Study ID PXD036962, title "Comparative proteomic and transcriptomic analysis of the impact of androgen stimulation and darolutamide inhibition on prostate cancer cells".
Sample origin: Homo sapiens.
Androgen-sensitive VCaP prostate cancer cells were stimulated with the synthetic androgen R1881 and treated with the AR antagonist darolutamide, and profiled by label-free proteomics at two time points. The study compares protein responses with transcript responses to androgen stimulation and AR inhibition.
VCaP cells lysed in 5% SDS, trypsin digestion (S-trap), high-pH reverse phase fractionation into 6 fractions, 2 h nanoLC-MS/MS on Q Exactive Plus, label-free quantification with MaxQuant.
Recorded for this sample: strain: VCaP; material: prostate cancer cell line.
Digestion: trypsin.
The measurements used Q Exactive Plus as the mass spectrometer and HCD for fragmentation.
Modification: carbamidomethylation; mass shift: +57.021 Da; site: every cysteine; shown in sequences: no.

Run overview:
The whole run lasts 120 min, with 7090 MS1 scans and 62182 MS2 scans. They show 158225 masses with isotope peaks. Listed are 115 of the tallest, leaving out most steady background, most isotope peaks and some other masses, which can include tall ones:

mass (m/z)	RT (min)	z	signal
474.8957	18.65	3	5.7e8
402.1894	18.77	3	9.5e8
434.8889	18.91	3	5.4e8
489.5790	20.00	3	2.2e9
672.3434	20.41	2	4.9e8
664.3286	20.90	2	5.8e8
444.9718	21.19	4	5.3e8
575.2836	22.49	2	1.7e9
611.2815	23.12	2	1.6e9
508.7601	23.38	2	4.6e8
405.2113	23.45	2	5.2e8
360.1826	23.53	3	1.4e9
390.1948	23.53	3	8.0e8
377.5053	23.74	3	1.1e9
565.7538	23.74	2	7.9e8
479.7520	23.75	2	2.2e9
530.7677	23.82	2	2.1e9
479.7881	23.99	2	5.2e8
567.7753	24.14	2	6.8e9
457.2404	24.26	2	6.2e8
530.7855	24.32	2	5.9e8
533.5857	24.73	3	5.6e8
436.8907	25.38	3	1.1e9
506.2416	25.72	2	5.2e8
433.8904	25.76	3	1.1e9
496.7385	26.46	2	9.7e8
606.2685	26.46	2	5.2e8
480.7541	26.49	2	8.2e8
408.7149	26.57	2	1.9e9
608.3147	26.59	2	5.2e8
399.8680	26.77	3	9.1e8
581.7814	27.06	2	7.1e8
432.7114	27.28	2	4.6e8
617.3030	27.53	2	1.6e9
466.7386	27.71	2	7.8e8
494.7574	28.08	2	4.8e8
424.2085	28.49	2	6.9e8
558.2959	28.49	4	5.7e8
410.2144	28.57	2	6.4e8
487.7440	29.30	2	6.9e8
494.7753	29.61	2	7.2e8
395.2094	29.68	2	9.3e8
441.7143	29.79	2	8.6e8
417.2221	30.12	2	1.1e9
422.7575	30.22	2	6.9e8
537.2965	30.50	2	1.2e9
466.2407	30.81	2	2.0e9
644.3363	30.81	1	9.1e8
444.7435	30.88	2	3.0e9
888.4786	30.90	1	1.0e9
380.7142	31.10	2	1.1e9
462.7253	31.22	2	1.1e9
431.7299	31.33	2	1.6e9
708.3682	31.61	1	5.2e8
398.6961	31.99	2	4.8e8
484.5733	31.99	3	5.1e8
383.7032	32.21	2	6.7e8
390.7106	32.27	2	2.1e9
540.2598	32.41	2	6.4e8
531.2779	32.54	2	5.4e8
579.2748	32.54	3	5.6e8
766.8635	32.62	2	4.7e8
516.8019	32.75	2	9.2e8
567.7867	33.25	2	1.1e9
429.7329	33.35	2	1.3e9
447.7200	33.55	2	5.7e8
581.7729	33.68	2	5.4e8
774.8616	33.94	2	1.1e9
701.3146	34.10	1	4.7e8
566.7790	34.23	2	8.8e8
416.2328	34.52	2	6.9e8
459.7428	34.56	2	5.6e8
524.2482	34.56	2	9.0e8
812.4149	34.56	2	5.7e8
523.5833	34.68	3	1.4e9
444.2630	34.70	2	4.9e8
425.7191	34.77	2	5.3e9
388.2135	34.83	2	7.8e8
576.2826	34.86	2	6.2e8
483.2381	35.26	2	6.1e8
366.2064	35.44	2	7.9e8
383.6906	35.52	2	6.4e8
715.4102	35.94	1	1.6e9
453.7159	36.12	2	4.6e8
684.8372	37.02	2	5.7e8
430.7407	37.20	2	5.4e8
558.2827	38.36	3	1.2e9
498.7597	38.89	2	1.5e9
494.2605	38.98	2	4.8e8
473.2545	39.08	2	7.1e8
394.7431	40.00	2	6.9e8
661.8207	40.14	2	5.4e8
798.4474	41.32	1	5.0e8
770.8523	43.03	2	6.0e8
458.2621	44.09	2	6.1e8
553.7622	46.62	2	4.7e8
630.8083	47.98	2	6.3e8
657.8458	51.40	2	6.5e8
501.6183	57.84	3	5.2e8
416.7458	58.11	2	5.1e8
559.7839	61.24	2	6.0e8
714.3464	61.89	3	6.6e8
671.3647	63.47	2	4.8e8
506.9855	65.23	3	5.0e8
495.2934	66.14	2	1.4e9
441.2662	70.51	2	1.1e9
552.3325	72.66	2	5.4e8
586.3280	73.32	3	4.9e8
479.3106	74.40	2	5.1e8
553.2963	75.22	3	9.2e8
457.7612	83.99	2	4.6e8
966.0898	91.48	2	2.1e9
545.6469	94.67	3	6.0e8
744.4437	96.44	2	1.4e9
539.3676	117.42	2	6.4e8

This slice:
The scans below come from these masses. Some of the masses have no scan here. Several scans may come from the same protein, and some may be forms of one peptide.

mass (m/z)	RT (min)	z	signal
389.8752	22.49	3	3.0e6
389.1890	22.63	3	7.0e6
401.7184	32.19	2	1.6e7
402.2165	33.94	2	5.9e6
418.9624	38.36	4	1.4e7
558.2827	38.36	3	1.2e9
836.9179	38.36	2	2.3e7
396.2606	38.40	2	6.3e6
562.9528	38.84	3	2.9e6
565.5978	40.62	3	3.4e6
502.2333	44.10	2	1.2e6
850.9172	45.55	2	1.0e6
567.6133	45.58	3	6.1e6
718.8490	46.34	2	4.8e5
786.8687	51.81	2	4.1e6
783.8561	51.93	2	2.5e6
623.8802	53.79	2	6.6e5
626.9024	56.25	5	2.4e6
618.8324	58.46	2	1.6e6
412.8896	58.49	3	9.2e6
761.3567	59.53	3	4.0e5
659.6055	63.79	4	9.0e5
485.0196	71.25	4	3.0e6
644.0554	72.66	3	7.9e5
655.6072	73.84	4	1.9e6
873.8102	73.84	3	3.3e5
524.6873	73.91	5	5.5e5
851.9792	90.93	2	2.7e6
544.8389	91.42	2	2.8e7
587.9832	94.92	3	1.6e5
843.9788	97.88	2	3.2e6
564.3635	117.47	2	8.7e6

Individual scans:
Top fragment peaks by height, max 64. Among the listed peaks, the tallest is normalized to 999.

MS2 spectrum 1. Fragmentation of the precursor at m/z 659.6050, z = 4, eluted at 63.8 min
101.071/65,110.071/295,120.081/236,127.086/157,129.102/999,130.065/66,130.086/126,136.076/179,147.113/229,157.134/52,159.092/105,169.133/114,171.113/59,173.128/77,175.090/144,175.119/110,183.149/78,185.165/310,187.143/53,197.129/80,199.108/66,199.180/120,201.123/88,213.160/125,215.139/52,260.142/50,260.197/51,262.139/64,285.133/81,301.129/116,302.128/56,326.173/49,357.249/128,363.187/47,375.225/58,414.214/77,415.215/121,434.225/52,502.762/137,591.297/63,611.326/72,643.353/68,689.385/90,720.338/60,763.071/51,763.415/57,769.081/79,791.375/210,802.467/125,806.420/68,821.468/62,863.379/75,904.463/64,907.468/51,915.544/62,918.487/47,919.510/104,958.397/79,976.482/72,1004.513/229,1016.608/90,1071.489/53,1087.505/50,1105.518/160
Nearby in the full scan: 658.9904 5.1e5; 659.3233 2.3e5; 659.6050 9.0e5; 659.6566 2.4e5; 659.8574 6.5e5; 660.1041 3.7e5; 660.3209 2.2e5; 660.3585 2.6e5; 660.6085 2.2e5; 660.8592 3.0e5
Explained peaks:
147.113 → y1
260.197 → y2
357.249 → y3
689.385 → y7
802.467 → y8
915.544 → y9
1016.608 → y10
769.081 → y21+++
129.102 → y1-H2O
130.086 → y1-NH3
175.090 → a2
101.071 → imm(Q)
110.071 → imm(H)
Peptide: AMKPVETHSLQM[Oxidation]LHTILSTGSPLK (0.45) / AM[Oxidation]KPVETHSLQMLHTILSTGSPLK (0.45)
From: Acetoacetyl-CoA synthetase (AACS, Q86V21)
Another precursor seems to contribute: EGDKINEGDLIAEVETDK (3+), giving y2 262.139, y3 363.187, y5 591.297, y6 720.338, y7 791.375, y8 904.463

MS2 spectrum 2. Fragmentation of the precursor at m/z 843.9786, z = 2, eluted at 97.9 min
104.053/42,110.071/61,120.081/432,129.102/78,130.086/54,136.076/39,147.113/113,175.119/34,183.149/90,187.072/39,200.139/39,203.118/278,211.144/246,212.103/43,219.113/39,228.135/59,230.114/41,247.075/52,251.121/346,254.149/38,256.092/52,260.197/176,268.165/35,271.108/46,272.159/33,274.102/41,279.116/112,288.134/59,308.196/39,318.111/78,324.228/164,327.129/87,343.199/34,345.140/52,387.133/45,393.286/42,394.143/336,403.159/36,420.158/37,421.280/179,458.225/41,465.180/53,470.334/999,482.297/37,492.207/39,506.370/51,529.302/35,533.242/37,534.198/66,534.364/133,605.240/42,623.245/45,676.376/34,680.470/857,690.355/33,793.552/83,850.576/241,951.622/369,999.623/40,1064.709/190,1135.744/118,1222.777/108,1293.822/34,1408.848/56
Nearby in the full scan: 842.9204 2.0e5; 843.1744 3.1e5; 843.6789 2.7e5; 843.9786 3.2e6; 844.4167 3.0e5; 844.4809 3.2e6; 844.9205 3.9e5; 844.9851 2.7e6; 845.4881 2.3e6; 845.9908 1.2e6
Explained peaks:
147.113 → y1
260.197 → y2
470.334 → y4
680.470 → y6
793.552 → y7
850.576 → y8
951.622 → y9
1064.709 → y10
1135.744 → y11
1222.777 → y12
1293.822 → y13
1408.848 → y14
279.116 → b2
394.143 → b3
465.180 → b4
623.245 → b6
129.102 → y1-H2O
130.086 → y1-NH3
534.198 → b5-H2O
605.240 → b6-H2O
251.121 → a2
183.149 → int IP-CO
187.072 → int DA
211.144 → int IP
212.103 → int ASA-H2O
230.114 → int ASA
247.075 → int MD
254.149 → int SAL-H2O
256.092 → int DAS-H2O
268.165 → int GIP
272.159 → int SAL
274.102 → int DAS
308.196 → int PLP
318.111 → int MDA
324.228 → int IPL
343.199 → int ASAL
345.140 → int DASA
421.280 → int IPLP
534.364 → int PLPLI
104.053 → imm(M)
120.081 → imm(F)
Peptide: FMDASALTGIPLPLIK (0.99)
From: Cyclin-dependent kinase 2 (CDK2, P24941)

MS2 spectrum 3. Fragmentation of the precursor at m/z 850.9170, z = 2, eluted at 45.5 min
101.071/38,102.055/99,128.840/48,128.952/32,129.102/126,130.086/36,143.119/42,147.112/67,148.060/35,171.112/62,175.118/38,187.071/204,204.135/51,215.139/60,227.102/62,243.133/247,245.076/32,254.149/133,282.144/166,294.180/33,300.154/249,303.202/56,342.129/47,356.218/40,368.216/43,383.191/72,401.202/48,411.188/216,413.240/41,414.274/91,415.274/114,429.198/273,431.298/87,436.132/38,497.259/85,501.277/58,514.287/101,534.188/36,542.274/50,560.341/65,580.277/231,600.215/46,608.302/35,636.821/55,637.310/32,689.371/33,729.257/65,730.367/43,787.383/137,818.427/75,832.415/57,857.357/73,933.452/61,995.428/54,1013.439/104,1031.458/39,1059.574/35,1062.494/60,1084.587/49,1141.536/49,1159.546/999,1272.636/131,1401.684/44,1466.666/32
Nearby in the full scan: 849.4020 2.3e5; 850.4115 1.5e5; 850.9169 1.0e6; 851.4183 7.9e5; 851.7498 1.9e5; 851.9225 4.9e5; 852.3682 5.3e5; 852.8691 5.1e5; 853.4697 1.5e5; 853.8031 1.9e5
Explained peaks:
147.112 → y1
303.202 → y2
431.298 → y3
560.341 → y4
818.427 → y6
933.452 → y7
1062.494 → y8
1159.546 → y9
580.277 → y9++
1272.636 → y10
636.821 → y10++
1401.684 → y11
187.071 → b2
300.154 → b3
429.198 → b4
129.102 → y1-H2O
130.086 → y1-NH3
414.274 → y3-NH3
1141.536 → y9-H2O
282.144 → b3-H2O
411.188 → b4-H2O
102.055 → a1
401.202 → a4
143.119 → int GL-CO
171.112 → int GL
215.139 → int LE-CO
227.102 → int PE
243.133 → int LE
245.076 → int ED
342.129 → int PED
356.218 → int LEL
413.240 → int GLEL
600.215 → int PEDEE
729.257 → int PEDEEE
Peptide: EGLELPEDEEEKK[Formyl]K (0.85) / none of these (0.15)
From: Heat shock protein HSP 90-beta (HSP90AB1, P08238) (or a close relative)

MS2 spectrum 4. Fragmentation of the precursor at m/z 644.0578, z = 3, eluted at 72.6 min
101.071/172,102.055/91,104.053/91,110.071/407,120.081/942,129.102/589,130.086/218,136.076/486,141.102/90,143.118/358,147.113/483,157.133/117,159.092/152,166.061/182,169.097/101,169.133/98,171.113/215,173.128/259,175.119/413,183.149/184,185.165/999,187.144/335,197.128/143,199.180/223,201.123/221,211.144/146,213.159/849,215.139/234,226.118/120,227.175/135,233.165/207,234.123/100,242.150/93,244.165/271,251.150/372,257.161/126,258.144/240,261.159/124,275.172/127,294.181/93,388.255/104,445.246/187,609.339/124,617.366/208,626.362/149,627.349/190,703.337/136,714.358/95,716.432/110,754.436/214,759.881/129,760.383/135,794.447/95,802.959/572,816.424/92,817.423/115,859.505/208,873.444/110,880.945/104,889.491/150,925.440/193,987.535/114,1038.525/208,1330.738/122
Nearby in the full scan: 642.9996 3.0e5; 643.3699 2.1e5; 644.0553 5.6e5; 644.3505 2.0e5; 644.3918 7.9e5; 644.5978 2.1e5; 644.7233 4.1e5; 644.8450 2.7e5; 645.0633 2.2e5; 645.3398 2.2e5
Explained peaks:
147.113 → y1
275.172 → y2
388.255 → y3
617.366 → y6
716.432 → y7
754.436 → y14++
802.959 → y15++
859.505 → y16++
213.159 → b2
129.102 → y1-H2O
130.086 → y1-NH3
257.161 → y2-H2O
258.144 → y2-NH3
794.447 → y15-NH3++
185.165 → a2
101.071 → imm(Q)
Peptide: VILPPRPVLNDVSAALQK (0.90)
From: Isoform 5 of Synaptotagmin-like protein 2 (SYTL2, Q9HCH5-7) (or a close relative)

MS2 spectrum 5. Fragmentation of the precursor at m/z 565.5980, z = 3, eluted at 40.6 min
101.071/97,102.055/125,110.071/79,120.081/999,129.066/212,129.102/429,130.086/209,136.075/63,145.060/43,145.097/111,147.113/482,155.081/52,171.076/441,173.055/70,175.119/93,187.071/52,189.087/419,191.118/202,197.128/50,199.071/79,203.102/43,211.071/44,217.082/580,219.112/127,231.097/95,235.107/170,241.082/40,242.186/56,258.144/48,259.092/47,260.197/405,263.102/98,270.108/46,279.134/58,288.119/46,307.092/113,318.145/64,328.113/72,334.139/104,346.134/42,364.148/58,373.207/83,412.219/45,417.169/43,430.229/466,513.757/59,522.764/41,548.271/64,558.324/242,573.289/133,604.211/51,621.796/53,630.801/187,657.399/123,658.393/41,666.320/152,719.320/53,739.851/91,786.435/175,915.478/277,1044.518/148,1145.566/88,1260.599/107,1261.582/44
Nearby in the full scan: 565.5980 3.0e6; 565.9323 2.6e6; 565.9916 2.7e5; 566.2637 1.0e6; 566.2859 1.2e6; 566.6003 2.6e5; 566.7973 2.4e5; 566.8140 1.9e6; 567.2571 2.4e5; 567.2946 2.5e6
Explained peaks:
147.113 → y1
373.207 → y3
430.229 → y4
558.324 → y5
657.399 → y6
786.435 → y7
915.478 → y8
1044.518 → y9
522.764 → y9++
1145.566 → y10
573.289 → y10++
1260.599 → y11
630.801 → y11++
666.320 → y12++
739.851 → y13++
217.082 → b2
364.148 → b3
129.102 → y1-H2O
130.086 → y1-NH3
258.144 → y2-H2O
412.219 → y4-H2O
513.757 → y9-H2O++
621.796 → y11-H2O++
199.071 → b2-H2O
189.087 → a2
155.081 → int GP
187.071 → int AD
191.118 → int FA-CO
203.102 → int TE-CO
219.112 → int FA
231.097 → int TE
235.107 → int DF-CO
241.082 → int EE-H2O
259.092 → int EE
263.102 → int DF
270.108 → int ADT-H2O
288.119 → int ADT
334.139 → int DFA
102.055 → imm(E)
120.081 → imm(F)
Peptide: TDFADTEEEVKGPEK (0.99)
From: Isoform 5 of Synaptotagmin-like protein 2 (SYTL2, Q9HCH5-7)

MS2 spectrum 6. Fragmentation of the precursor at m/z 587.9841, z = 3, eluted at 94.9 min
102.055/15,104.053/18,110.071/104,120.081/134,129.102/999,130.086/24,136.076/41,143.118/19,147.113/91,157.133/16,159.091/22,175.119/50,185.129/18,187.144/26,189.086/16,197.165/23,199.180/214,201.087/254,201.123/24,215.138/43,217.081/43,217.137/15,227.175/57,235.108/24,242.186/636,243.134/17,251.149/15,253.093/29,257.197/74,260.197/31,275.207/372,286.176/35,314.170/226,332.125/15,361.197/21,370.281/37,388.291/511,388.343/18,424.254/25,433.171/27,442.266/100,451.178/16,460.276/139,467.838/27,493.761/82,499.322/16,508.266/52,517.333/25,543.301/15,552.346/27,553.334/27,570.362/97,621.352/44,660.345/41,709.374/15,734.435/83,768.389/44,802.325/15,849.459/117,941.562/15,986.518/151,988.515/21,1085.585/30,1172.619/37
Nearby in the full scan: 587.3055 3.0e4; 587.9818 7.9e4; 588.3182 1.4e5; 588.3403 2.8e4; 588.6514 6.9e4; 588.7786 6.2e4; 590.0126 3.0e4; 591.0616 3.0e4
Explained peaks:
175.119 → y1
361.197 → y2
508.266 → y3
621.352 → y4
734.435 → y5
849.459 → y6
986.518 → y7
493.761 → y7++
1085.585 → y8
543.301 → y8++
1172.619 → y9
660.345 → y10++
768.389 → y12++
227.175 → b2
199.180 → a2
110.071 → imm(H)
120.081 → imm(F)
159.091 → imm(W)
Peptide: LLTDFSVHDLIFWR (0.99)
From: Reticulon-3 (RTN3, O95197)

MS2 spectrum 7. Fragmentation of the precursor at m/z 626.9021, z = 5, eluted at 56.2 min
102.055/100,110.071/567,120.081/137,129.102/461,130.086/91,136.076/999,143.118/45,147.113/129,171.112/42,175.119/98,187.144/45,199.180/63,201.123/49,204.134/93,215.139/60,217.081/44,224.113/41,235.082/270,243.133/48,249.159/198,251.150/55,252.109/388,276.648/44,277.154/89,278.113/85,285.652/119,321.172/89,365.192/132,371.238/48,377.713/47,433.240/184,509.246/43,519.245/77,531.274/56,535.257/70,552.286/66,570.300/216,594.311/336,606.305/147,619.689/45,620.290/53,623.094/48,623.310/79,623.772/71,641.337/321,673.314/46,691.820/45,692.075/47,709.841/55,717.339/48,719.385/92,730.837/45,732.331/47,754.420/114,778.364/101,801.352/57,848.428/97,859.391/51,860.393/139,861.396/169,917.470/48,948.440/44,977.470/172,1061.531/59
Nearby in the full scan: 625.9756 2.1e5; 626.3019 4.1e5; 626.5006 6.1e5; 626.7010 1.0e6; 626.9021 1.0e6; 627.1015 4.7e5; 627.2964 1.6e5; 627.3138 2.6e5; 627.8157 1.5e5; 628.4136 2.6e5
Explained peaks:
147.113 → y1
204.134 → y2
433.240 → y4
570.300 → y5
285.652 → y5++
641.337 → y6
321.172 → y6++
754.420 → y7
377.713 → y7++
1061.531 → y10
531.274 → y10++
709.841 → y13++
778.364 → y14++
519.245 → y14+++
251.150 → b2
129.102 → y1-H2O
130.086 → y1-NH3
552.286 → y5-H2O
276.648 → y5-H2O++
143.118 → int LG-CO
171.112 → int LG
187.144 → int LT-CO
215.139 → int LT
224.113 → int HN-CO
249.159 → int YL-CO
252.109 → int HN
277.154 → int YL
365.192 → int LHN
102.055 → imm(E)
110.071 → imm(H)
136.076 → imm(Y)
Peptide: HLGSYECKLCLTLHNNEGSYLAHTQGK (0.90)
From: Splicing factor 3A subunit 2 (SF3A2, Q15428)

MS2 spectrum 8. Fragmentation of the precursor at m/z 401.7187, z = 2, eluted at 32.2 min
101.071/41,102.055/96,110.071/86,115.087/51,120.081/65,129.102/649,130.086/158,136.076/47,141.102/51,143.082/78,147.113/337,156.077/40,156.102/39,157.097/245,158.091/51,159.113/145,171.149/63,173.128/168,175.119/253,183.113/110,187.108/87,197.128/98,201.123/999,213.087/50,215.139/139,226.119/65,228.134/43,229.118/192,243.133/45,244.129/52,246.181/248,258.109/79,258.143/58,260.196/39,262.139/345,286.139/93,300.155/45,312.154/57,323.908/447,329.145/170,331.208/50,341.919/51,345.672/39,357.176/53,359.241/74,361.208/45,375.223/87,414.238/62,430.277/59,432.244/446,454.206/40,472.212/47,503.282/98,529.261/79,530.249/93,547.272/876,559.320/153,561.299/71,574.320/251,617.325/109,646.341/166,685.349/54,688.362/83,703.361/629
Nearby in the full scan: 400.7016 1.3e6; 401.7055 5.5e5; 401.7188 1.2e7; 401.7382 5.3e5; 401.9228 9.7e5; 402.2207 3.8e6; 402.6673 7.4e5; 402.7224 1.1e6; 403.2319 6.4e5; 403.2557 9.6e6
Explained peaks:
147.113 → y1
246.181 → y2
361.208 → y3
432.244 → y4
503.282 → y5
574.320 → y6
229.118 → b2
300.155 → b3
129.102 → y1-H2O
130.086 → y1-NH3
414.238 → y4-H2O
201.123 → a2
258.109 → int AAD
286.139 → int ADV
329.145 → int AAAD
357.176 → int AADV
Peptide: DLAAADVK (0.90) / DLAALGDK (0.05)
From: Isoform 5 of Synaptotagmin-like protein 2 (SYTL2, Q9HCH5-7) (or a close relative)

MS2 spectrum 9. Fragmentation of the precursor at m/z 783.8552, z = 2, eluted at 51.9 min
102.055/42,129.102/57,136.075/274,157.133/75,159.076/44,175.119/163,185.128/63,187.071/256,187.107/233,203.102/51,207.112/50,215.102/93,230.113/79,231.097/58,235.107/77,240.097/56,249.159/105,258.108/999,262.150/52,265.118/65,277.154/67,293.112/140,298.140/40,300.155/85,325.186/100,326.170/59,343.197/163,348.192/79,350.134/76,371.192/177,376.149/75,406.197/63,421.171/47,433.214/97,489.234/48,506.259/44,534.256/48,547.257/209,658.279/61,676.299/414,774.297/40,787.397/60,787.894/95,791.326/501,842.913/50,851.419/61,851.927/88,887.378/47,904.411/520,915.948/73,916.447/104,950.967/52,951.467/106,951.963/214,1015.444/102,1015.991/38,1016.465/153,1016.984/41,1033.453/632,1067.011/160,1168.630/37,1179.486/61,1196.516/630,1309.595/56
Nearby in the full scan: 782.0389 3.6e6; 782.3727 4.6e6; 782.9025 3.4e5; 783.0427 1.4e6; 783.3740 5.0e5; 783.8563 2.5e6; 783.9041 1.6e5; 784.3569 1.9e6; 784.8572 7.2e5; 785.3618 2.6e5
Explained peaks:
175.119 → y1
262.150 → y2
433.214 → y4
547.257 → y5
676.299 → y6
791.326 → y7
904.411 → y8
1033.453 → y9
1196.516 → y10
1309.595 → y11
187.071 → b2
258.108 → b3
371.192 → b4
534.256 → b5
774.297 → y7-NH3
887.378 → y8-NH3
1015.444 → y9-H2O
1179.486 → y10-NH3
240.097 → b3-H2O
159.076 → a2
230.113 → a3
343.197 → a4
506.259 → a5
157.133 → int AL-CO
185.128 → int AL
249.159 → int LY-CO
265.118 → int YE-CO
277.154 → int LY
293.112 → int YE
300.155 → int DAL
348.192 → int ALY
406.197 → int LYE
102.055 → imm(E)
136.075 → imm(Y)
Peptide: ADALYELDENGNSR (0.99)
From: GPI ethanolamine phosphate transferase 1 (PIGN, O95427)

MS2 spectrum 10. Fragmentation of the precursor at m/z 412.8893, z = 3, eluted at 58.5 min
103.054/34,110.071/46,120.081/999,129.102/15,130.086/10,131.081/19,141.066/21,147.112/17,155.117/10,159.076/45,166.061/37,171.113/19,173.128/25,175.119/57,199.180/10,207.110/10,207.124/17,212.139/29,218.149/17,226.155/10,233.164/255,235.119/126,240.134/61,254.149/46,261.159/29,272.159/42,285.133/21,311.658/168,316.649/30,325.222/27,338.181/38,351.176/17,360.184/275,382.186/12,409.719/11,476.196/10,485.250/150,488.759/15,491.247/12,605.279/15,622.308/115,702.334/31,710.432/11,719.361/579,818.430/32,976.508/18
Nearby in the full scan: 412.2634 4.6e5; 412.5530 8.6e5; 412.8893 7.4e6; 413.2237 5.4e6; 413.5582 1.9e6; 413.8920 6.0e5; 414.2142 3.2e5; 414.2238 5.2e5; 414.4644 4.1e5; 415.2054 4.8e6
Explained peaks:
175.119 → y1
338.181 → y2
485.250 → y3
622.308 → y4
311.658 → y4++
719.361 → y5
360.184 → y5++
818.430 → y6
409.719 → y6++
976.508 → y8
261.159 → b2
605.279 → y4-NH3
702.334 → y5-NH3
233.164 → a2
131.081 → int GT-CO
141.066 → int GT-H2O
159.076 → int GT
171.113 → int LG
207.124 → int PH-CO
235.119 → int PH
254.149 → int LGT-H2O
272.159 → int LGT
285.133 → int HF
382.186 → int PHF
110.071 → imm(H)
120.081 → imm(F)
Peptide: FLGTVPHFYR (0.99)
From: Isoform 5 of Synaptotagmin-like protein 2 (SYTL2, Q9HCH5-7) (or a close relative)

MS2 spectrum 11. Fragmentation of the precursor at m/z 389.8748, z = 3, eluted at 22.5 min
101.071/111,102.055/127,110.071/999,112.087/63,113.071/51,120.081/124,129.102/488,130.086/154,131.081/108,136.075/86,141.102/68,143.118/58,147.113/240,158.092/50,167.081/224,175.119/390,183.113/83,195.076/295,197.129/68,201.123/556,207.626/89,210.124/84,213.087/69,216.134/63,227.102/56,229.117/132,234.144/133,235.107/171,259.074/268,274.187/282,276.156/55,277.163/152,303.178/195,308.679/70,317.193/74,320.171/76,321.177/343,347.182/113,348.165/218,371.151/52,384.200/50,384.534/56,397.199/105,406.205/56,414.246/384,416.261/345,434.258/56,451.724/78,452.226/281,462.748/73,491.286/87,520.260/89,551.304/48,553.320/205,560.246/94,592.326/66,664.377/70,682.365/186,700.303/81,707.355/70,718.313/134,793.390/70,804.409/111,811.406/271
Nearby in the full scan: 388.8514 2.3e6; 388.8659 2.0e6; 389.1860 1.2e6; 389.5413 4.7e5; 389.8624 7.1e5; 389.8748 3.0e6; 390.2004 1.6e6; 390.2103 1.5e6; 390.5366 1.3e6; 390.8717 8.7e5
Explained peaks:
175.119 → y1
303.178 → y2
416.261 → y3
553.320 → y4
277.163 → y4++
682.365 → y5
811.406 → y6
406.205 → y6++
462.748 → y7++
520.260 → y8++
158.092 → y1-NH3
793.390 → y6-H2O
397.199 → y6-H2O++
227.102 → b2-NH3
216.134 → a2
384.200 → prec-NH3+++
101.071 → imm(Q)
102.055 → imm(E)
110.071 → imm(H)
112.087 → imm(R-NH3)
384.534 → prec-NH3+++ iso1
Peptide: KDIEEHLQR (0.99)
From: E3 ubiquitin-protein ligase CHIP (STUB1, Q9UNE7)
Another precursor seems to contribute: QVHPDTGISSK (3+), giving y1 147.113, y2 234.144, y3 321.177, y4 434.258, y5 491.286, y6 592.326, y7 707.355, y8 804.409

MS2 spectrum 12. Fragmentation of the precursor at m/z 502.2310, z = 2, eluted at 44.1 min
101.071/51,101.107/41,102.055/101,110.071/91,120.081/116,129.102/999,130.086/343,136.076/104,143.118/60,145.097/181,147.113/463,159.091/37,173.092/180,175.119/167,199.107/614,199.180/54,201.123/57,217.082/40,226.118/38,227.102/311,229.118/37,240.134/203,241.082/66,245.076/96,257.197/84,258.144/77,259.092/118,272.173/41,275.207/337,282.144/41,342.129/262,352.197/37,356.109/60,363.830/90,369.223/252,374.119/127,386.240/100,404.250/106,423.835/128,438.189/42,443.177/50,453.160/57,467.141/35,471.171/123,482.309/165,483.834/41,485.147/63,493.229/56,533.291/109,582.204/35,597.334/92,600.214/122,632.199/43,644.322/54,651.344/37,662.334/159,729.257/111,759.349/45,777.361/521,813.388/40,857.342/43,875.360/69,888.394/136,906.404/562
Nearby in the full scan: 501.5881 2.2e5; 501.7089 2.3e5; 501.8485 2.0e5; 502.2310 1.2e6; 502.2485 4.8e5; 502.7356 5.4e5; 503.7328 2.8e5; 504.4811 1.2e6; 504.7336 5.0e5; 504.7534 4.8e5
Explained peaks:
147.113 → y1
275.207 → y2
404.250 → y3
533.291 → y4
662.334 → y5
777.361 → y6
906.404 → y7
227.102 → b2
342.129 → b3
471.171 → b4
600.214 → b5
729.257 → b6
129.102 → y1-H2O
130.086 → y1-NH3
257.197 → y2-H2O
386.240 → y3-H2O
258.144 → y4-H2O++
644.322 → y5-H2O
759.349 → y6-H2O
888.394 → y7-H2O
453.160 → b4-H2O
582.204 → b5-H2O
199.107 → a2
443.177 → a4
493.229 → prec-H2O++
217.082 → int ED-CO
241.082 → int EE-H2O
245.076 → int ED
259.092 → int EE
356.109 → int EDE-H2O
374.119 → int EDE
101.107 → imm(K)
102.055 → imm(E)
Peptide: PEDEEEKK (0.99)
From: Heat shock protein HSP 90-beta (HSP90AB1, P08238) (or a close relative)

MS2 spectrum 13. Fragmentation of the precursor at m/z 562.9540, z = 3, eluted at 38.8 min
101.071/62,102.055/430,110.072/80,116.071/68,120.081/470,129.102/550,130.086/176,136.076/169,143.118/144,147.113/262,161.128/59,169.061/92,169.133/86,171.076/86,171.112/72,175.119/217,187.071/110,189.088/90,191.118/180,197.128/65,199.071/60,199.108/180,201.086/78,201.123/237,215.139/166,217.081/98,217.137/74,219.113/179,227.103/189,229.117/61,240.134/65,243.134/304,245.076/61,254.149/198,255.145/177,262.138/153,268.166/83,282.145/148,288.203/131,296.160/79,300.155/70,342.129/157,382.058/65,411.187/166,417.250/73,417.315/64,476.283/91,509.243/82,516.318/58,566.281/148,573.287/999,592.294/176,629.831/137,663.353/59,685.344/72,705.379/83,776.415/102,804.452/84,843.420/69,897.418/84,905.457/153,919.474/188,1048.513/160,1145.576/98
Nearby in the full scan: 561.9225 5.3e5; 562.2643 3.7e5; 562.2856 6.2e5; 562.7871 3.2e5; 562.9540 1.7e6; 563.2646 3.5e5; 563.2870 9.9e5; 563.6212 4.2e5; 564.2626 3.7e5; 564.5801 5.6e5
Explained peaks:
147.113 → y1
417.315 → y3
804.452 → y6
919.474 → y7
1048.513 → y8
1145.576 → y9
573.287 → y9++
629.831 → y10++
187.071 → b2
300.155 → b3
129.102 → y1-H2O
130.086 → y1-NH3
685.344 → y11-H2O++
169.061 → b2-H2O
282.145 → b3-H2O
411.187 → b4-H2O
102.055 → a1
342.129 → int PED
Peptide: EGLELPEDEEEKK[Methyl]K (0.45) / EGLELPEDEEEK[Methyl]KK (0.45) / none of these (0.10)
From: Heat shock protein HSP 90-beta (HSP90AB1, P08238) (or a close relative)

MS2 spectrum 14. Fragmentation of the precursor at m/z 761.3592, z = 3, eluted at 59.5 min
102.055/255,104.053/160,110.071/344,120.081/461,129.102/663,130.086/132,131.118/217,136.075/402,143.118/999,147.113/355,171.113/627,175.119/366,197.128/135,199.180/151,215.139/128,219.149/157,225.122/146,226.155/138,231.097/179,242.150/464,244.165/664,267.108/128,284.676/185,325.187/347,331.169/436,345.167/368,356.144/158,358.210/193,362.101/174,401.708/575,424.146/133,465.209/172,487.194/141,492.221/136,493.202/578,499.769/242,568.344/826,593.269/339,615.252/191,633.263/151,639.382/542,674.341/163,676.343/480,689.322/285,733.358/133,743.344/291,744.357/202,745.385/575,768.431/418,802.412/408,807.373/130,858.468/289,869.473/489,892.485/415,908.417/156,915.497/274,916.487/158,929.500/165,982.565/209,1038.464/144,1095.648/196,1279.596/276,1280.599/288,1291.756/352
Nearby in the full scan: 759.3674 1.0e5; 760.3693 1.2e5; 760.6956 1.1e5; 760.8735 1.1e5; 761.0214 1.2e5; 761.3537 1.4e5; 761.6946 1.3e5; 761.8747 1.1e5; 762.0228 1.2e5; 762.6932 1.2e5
Explained peaks:
175.119 → y1
674.341 → y5
745.385 → y6
858.468 → y7
929.500 → y8
465.209 → b9-H2O++
102.055 → imm(E)
104.053 → imm(M)
Peptide: AKEEASAMEEEM[Oxidation]ALAEEQLR via the M+1 peak (0.40) / AKEEASAM[Oxidation]EEEMALAEEQLR via the M+1 peak (0.40) / none of these (0.20)
From: Pre-mRNA-splicing factor ATP-dependent RNA helicase PRP16 (DHX38, Q92620), if the peptide is right

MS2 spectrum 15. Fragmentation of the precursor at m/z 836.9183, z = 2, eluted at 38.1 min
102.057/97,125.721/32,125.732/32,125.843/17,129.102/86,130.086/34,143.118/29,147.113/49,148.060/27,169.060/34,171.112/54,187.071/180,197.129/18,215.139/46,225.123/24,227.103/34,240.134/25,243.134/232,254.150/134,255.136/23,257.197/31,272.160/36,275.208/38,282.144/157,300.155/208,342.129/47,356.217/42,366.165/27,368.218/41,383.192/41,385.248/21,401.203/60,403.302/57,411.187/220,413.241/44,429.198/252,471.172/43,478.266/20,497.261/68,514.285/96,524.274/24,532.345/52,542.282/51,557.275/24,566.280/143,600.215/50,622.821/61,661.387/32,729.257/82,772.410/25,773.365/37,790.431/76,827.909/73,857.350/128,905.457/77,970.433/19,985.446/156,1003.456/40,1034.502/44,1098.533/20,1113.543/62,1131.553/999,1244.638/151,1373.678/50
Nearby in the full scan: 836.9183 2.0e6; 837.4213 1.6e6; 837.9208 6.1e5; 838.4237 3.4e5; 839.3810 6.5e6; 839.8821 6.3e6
Compared with scan 3, the neutral mass is about 28.00 Da lighter. Shared peaks include that scan's b2, b3, b4 and y1. Moved by the same mass: scan 3's y2 to 275.208, y3 to 403.302, y4 to 532.345, y6 to 790.431, y7 to 905.457.
Explained peaks:
147.113 → y1
275.208 → y2
403.302 → y3
532.345 → y4
661.387 → y5
790.431 → y6
905.457 → y7
1034.502 → y8
1131.553 → y9
566.280 → y9++
1244.638 → y10
622.821 → y10++
1373.678 → y11
187.071 → b2
300.155 → b3
429.198 → b4
542.282 → b5
129.102 → y1-H2O
130.086 → y1-NH3
257.197 → y2-H2O
1113.543 → y9-H2O
557.275 → y9-H2O++
169.060 → b2-H2O
282.144 → b3-H2O
411.187 → b4-H2O
524.274 → b5-H2O
102.057 → a1
272.160 → a3
401.203 → a4
514.285 → a5
827.909 → prec-H2O++
143.118 → int GL-CO
171.112 → int GL
215.139 → int LE-CO
225.123 → int LE-H2O
227.103 → int PE
243.134 → int LE
342.129 → int PED
356.217 → int LEL
413.241 → int GLEL
471.172 → int PEDE
600.215 → int PEDEE
729.257 → int PEDEEE
Peptide: EGLELPEDEEEKKK (0.99)
From: Heat shock protein HSP 90-beta (HSP90AB1, P08238) (or a close relative)

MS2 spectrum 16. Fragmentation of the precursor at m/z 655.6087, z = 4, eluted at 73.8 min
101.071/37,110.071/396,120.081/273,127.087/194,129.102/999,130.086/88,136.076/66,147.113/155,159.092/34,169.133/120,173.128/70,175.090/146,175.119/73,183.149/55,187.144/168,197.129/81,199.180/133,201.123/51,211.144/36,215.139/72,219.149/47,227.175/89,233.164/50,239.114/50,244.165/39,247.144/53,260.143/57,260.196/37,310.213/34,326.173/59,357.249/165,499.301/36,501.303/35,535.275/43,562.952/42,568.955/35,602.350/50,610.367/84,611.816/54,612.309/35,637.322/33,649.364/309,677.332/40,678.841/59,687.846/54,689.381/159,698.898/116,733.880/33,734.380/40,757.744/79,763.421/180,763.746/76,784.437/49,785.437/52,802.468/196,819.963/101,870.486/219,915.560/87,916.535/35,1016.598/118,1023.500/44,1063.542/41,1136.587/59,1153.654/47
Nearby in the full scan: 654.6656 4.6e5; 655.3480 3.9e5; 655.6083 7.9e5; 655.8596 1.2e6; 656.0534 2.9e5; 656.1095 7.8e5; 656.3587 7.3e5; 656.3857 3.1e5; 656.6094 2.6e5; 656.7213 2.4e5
Explained peaks:
147.113 → y1
260.196 → y2
357.249 → y3
501.303 → y5
602.350 → y6
689.381 → y7
802.468 → y8
915.560 → y9
1016.598 → y10
1153.654 → y11
763.421 → y14++
819.963 → y15++
763.746 → y21+++
611.816 → b11++
677.332 → b12++
733.880 → b13++
535.275 → b14+++
568.955 → b15+++
129.102 → y1-H2O
130.086 → y1-NH3
785.437 → y8-NH3
175.090 → a2
326.173 → int PVE
101.071 → imm(Q)
110.071 → imm(H)
734.380 → b13++ iso1
Peptide: AMKPVETHSLQMLHTILSTGSPLK (0.99)
From: Acetoacetyl-CoA synthetase (AACS, Q86V21)

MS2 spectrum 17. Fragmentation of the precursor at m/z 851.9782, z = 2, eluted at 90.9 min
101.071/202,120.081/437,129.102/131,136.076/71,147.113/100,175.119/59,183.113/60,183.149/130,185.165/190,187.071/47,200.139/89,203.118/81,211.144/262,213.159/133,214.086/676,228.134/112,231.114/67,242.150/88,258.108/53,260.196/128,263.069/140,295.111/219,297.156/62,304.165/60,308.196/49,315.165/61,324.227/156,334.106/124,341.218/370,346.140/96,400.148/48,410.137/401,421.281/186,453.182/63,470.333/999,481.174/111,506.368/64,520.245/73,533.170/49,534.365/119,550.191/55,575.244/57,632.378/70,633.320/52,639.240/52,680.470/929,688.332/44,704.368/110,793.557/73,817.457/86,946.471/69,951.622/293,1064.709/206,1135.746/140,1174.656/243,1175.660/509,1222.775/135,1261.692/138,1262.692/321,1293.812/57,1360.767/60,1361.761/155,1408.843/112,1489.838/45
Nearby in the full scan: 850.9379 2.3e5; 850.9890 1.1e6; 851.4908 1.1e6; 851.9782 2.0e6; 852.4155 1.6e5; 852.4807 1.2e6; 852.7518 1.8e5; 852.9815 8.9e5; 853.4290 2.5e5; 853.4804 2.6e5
Against scan 2, this peptide measures about 16.00 Da heavier. The peaks in common include that scan's y6, y7, y9, y10, y11, y12, y13 and y14. Moved by the same mass: that scan's b2 to 295.111, b3 to 410.137, b4 to 481.174, b6 to 639.240.
Explained peaks:
147.113 → y1
260.196 → y2
470.333 → y4
680.470 → y6
793.557 → y7
951.622 → y9
1064.709 → y10
1135.746 → y11
1222.775 → y12
1293.812 → y13
1408.843 → y14
295.111 → b2
410.137 → b3
481.174 → b4
639.240 → b6
129.102 → y1-H2O
231.114 → b2-CH4SO
346.140 → b3-CH4SO
550.191 → b5-H2O
575.244 → b6-CH4SO
688.332 → b7-CH4SO
453.182 → a4
183.149 → int IP-CO
187.071 → int DA
211.144 → int IP
263.069 → int M[Oxidation]D
308.196 → int PLP
324.227 → int IPL
334.106 → int M[Oxidation]DA
421.281 → int IPLP
534.365 → int PLPLI
120.081 → imm(F)
Peptide: FM[Oxidation]DASALTGIPLPLIK (0.99)
From: Cyclin-dependent kinase 2 (CDK2, P24941)
Another precursor seems to contribute: VIQVSPFLLALSGNSR (2+), giving y1 175.119, b2 213.159, b3 341.218, y5 520.245, y7 704.368, y8 817.457, y11 1174.656, y12 1261.692

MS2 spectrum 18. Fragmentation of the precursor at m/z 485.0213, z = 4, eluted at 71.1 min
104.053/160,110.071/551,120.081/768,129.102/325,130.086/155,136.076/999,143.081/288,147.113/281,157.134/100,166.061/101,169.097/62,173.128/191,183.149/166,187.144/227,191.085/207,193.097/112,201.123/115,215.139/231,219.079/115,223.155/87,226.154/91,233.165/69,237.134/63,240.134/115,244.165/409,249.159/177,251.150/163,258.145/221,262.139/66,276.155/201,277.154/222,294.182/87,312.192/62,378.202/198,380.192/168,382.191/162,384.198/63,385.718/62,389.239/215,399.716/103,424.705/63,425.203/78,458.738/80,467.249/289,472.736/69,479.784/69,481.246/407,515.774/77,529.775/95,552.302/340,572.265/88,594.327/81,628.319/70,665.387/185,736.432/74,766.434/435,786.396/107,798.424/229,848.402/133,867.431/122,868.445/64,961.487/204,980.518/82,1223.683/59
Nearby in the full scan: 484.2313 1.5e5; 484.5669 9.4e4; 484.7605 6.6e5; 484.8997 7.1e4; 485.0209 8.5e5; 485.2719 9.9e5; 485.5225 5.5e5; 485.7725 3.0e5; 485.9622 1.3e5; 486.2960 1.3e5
Explained peaks:
147.113 → y1
276.155 → y2
389.239 → y3
552.302 → y4
665.387 → y5
766.434 → y6
481.246 → b4
628.319 → b5
798.424 → b7
399.716 → b7++
961.487 → b8
529.775 → b9++
129.102 → y1-H2O
130.086 → y1-NH3
258.145 → y2-H2O
479.784 → y8-H2O++
472.736 → b8-NH3++
187.144 → int IT-CO
215.139 → int IT
249.159 → int LY-CO
277.154 → int LY
294.182 → int PIT-H2O
312.192 → int PIT
378.202 → int TLY
110.071 → imm(H)
120.081 → imm(F)
136.076 → imm(Y)
Peptide: KHSQFIGYPITLYLEK (0.50) / KHSQFLGYPITLYLEK (0.50)
From: Heat shock protein HSP 90-beta (HSP90AB1, P08238) (or a close relative)

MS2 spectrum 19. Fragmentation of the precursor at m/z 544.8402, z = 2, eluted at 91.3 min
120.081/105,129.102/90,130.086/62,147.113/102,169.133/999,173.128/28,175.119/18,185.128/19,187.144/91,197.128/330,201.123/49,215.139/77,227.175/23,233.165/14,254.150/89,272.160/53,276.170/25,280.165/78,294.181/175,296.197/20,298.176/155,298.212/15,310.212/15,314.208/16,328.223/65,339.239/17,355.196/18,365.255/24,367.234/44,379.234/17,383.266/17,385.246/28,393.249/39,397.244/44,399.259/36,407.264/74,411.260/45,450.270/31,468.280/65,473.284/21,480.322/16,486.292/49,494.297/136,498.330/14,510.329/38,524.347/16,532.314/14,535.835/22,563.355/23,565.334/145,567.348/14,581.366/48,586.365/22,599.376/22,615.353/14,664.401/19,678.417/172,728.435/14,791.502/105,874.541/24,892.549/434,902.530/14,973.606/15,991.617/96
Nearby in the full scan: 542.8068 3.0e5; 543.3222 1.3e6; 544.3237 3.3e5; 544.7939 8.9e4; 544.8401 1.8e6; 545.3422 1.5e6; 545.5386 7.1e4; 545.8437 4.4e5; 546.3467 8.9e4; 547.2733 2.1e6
Explained peaks:
147.113 → y1
294.181 → y2
407.264 → y3
494.297 → y4
565.334 → y5
678.417 → y6
791.502 → y7
892.549 → y8
991.617 → y9
197.128 → b2
298.176 → b3
411.260 → b4
524.347 → b5
129.102 → y1-H2O
130.086 → y1-NH3
276.170 → y2-H2O
874.541 → y8-H2O
973.606 → y9-H2O
280.165 → b3-H2O
393.249 → b4-H2O
664.401 → b7-H2O
169.133 → a2
383.266 → a4
535.835 → prec-H2O++
173.128 → int VT-CO
185.128 → int LA
187.144 → int TL-CO
201.123 → int VT
215.139 → int TL
227.175 → int LL
254.150 → int LAS-H2O
272.160 → int LAS
296.197 → int VTL-H2O
298.212 → int LLA
310.212 → int TLL-H2O
314.208 → int VTL
328.223 → int TLL
385.246 → int LLAS
399.259 → int TLLA
120.081 → imm(F)
Peptide: PVTLLASLFK (0.99)
From: CCA tRNA nucleotidyltransferase 1, mitochondrial (TRNT1, Q96Q11)

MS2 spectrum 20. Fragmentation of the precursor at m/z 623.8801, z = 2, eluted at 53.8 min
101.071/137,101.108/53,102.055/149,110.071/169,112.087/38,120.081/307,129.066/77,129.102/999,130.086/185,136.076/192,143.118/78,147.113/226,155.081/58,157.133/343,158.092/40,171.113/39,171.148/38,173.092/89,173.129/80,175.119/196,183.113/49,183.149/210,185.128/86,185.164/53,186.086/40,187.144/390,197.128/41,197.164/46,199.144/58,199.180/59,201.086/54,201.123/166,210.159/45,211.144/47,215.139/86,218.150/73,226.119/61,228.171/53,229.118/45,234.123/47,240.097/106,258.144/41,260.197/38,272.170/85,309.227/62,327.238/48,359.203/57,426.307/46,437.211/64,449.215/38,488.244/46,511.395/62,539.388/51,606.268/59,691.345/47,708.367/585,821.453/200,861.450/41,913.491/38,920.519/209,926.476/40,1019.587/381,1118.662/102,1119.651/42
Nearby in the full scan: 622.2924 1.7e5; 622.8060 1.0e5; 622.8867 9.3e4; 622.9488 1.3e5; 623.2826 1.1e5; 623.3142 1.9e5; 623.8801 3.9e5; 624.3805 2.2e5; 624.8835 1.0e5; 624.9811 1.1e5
Explained peaks:
175.119 → y1
708.367 → y6
821.453 → y7
920.519 → y8
1019.587 → y9
1118.662 → y10
228.171 → b2
327.238 → b3
426.307 → b4
539.388 → b5
158.092 → y1-NH3
691.345 → y6-NH3
210.159 → b2-H2O
211.144 → b2-NH3
309.227 → b3-H2O
101.108 → a1
511.395 → a5
112.087 → imm(R-NH3)
136.076 → imm(Y)
Peptide: KVVVIPYVSSR (0.99)
From: Acetoacetyl-CoA synthetase (AACS, Q86V21)

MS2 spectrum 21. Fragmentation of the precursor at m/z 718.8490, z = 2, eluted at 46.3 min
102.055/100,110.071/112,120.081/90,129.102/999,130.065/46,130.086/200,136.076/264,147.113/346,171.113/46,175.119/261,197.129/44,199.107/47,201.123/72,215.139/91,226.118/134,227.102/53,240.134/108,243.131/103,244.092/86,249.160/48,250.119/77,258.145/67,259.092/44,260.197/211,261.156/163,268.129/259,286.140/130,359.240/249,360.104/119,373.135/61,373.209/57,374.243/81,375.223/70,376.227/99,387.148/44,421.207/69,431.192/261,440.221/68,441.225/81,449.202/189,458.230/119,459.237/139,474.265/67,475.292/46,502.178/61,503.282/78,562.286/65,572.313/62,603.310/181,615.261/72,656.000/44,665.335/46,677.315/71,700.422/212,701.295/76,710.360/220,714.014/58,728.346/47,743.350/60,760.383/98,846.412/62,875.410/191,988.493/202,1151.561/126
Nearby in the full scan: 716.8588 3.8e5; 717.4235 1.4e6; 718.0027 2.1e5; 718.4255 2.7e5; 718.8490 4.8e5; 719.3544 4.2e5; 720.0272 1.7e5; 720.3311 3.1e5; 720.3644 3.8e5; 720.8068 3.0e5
Explained peaks:
147.113 → y1
261.156 → y2
374.243 → y3
503.282 → y4
760.383 → y6
875.410 → y7
988.493 → y8
1151.561 → y9
286.140 → b2
449.202 → b3
562.286 → b4
677.315 → b5
129.102 → y1-H2O
130.086 → y1-NH3
743.350 → y6-NH3
268.129 → b2-H2O
431.192 → b3-H2O
258.145 → a2
421.207 → a3
373.135 → int DQE
387.148 → int QEE
502.178 → int DQEE
102.055 → imm(E)
136.076 → imm(Y)
Peptide: [Formyl]-EKYIDQEELNK (0.85) / none of these (0.15)
From: Heat shock protein HSP 90-beta (HSP90AB1, P08238) (or a close relative)

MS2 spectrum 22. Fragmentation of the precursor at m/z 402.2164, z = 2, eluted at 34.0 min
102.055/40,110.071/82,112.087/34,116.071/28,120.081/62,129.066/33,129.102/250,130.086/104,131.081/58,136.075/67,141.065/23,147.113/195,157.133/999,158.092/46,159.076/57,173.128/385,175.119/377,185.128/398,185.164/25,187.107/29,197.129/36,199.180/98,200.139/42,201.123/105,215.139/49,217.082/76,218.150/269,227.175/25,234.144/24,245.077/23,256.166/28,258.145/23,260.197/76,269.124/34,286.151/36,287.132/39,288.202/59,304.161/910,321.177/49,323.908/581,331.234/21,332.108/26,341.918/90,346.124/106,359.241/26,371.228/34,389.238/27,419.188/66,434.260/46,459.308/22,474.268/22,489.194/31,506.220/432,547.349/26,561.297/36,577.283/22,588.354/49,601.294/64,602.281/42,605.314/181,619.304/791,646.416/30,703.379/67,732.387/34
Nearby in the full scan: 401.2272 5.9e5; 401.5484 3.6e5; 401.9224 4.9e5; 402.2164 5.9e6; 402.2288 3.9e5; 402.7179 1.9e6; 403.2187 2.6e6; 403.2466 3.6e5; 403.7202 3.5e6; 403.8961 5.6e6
Explained peaks:
175.119 → y1
304.161 → y2
419.188 → y3
506.220 → y4
619.304 → y5
732.387 → y6
185.128 → b2
158.092 → y1-NH3
286.151 → y2-H2O
287.132 → y2-NH3
489.194 → y4-NH3
601.294 → y5-H2O
602.281 → y5-NH3
157.133 → a2
173.128 → int LS-CO
199.180 → int LL-CO
201.123 → int LS
217.082 → int DE-CO
227.175 → int LL
245.077 → int DE
332.108 → int SDE
102.055 → imm(E)
112.087 → imm(R-NH3)
Peptide: ALLSDER (0.99)
From: LLGL scribble cell polarity complex component 2 (LLGL2, Q6P1M3)

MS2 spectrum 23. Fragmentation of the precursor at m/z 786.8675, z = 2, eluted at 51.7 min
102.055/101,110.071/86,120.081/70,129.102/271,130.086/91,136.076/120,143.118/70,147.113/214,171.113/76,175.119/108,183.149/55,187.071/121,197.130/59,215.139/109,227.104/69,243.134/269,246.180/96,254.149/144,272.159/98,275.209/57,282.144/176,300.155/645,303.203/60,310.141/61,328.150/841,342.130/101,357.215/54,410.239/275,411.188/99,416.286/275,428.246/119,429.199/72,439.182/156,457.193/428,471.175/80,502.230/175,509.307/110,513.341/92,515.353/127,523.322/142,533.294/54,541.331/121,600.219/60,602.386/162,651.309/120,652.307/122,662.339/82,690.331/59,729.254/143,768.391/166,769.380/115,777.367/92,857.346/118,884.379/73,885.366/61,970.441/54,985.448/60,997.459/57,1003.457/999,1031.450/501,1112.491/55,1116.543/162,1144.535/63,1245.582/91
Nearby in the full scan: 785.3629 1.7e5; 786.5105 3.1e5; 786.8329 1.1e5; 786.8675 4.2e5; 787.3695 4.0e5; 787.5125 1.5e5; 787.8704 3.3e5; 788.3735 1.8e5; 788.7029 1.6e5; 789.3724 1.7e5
Explained peaks:
147.113 → y1
275.209 → y2
533.294 → y4
662.339 → y5
777.367 → y6
1003.457 → y8
502.230 → y8++
1116.543 → y9
1245.582 → y10
328.150 → b3
457.193 → b4
129.102 → y1-H2O
130.086 → y1-NH3
985.448 → y8-H2O
310.141 → b3-H2O
439.182 → b4-H2O
187.071 → a2
300.155 → a3
429.199 → a4
143.118 → int GL-CO
171.113 → int GL
215.139 → int LE-CO
227.104 → int PE
243.134 → int LE
342.130 → int PED
471.175 → int PEDE
729.254 → int PEDEEE
102.055 → imm(E)
Peptide: [Formyl]-EGLELPEDEEEKK (0.50) / none of these (0.50)
From: Heat shock protein HSP 90-beta (HSP90AB1, P08238) (or a close relative), if the peptide is right

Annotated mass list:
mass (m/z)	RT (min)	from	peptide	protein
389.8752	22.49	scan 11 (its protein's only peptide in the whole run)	KDIEEHLQR	STUB1 (rests on one peptide)
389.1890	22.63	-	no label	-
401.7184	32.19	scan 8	DLAAADVK	SYTL2 (or a close relative)
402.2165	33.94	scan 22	ALLSDER	LLGL2
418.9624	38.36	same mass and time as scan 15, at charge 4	EGLELPEDEEEKKK	HSP90AB1 (or a close relative)
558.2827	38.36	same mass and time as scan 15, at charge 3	EGLELPEDEEEKKK	HSP90AB1 (or a close relative)
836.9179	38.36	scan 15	EGLELPEDEEEKKK	HSP90AB1 (or a close relative)
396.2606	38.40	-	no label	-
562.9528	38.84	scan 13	EGLELPEDEEEKK[Methyl]K (site uncertain)	HSP90AB1 (or a close relative)
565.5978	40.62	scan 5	TDFADTEEEVKGPEK	SYTL2
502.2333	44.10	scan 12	PEDEEEKK	HSP90AB1 (or a close relative)
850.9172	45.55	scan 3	EGLELPEDEEEKK[Formyl]K	HSP90AB1 (or a close relative)
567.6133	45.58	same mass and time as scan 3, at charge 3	EGLELPEDEEEKK[Formyl]K	HSP90AB1 (or a close relative)
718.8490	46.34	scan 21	[Formyl]-EKYIDQEELNK	HSP90AB1 (or a close relative)
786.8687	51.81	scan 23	[Formyl]-EGLELPEDEEEKK (only a guess)	HSP90AB1 (or a close relative), if the peptide is right
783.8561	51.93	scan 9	ADALYELDENGNSR	PIGN
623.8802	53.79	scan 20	KVVVIPYVSSR	AACS
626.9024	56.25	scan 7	HLGSYECKLCLTLHNNEGSYLAHTQGK	SF3A2
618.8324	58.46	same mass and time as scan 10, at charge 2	FLGTVPHFYR	SYTL2 (or a close relative)
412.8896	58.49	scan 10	FLGTVPHFYR	SYTL2 (or a close relative)
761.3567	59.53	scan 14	AKEEASAMEEEM[Oxidation]ALAEEQLR via the M+1 peak (only a guess)	DHX38, if the peptide is right
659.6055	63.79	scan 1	AMKPVETHSLQM[Oxidation]LHTILSTGSPLK (site uncertain)	AACS
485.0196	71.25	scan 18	KHSQFIGYPITLYLEK (I or L uncertain)	HSP90AB1 (or a close relative)
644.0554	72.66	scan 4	VILPPRPVLNDVSAALQK	SYTL2 (or a close relative)
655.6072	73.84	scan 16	AMKPVETHSLQMLHTILSTGSPLK	AACS
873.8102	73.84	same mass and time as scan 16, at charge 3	AMKPVETHSLQMLHTILSTGSPLK	AACS
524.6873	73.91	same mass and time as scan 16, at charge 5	AMKPVETHSLQMLHTILSTGSPLK	AACS
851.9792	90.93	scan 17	FM[Oxidation]DASALTGIPLPLIK	CDK2
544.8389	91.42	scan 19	PVTLLASLFK	TRNT1
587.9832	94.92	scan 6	LLTDFSVHDLIFWR	RTN3
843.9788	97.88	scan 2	FMDASALTGIPLPLIK	CDK2
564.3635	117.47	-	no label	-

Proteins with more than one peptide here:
- Scans 1, 16 and 20: 2 peptides of Acetoacetyl-CoA synthetase (AACS, Q86V21). These scans cover residues 235-245 and 392-415 of its 672 residues.
- Scans 3, 12, 13, 15, 18 and 21: 4 peptides of Heat shock protein HSP 90-beta (HSP90AB1, P08238). These scans cover residues 204-219, 274-284 and 539-552 of its 724 residues. Each could also come from a close relative. Scan 23 may belong here too.
- Scans 4, 5, 8 and 10: 4 peptides of Isoform 5 of Synaptotagmin-like protein 2 (SYTL2, Q9HCH5-7). These scans cover residues 208-222, 392-409, 637-646 and 976-983 of its 1256 residues. 3 of the peptides could also come from a close relative.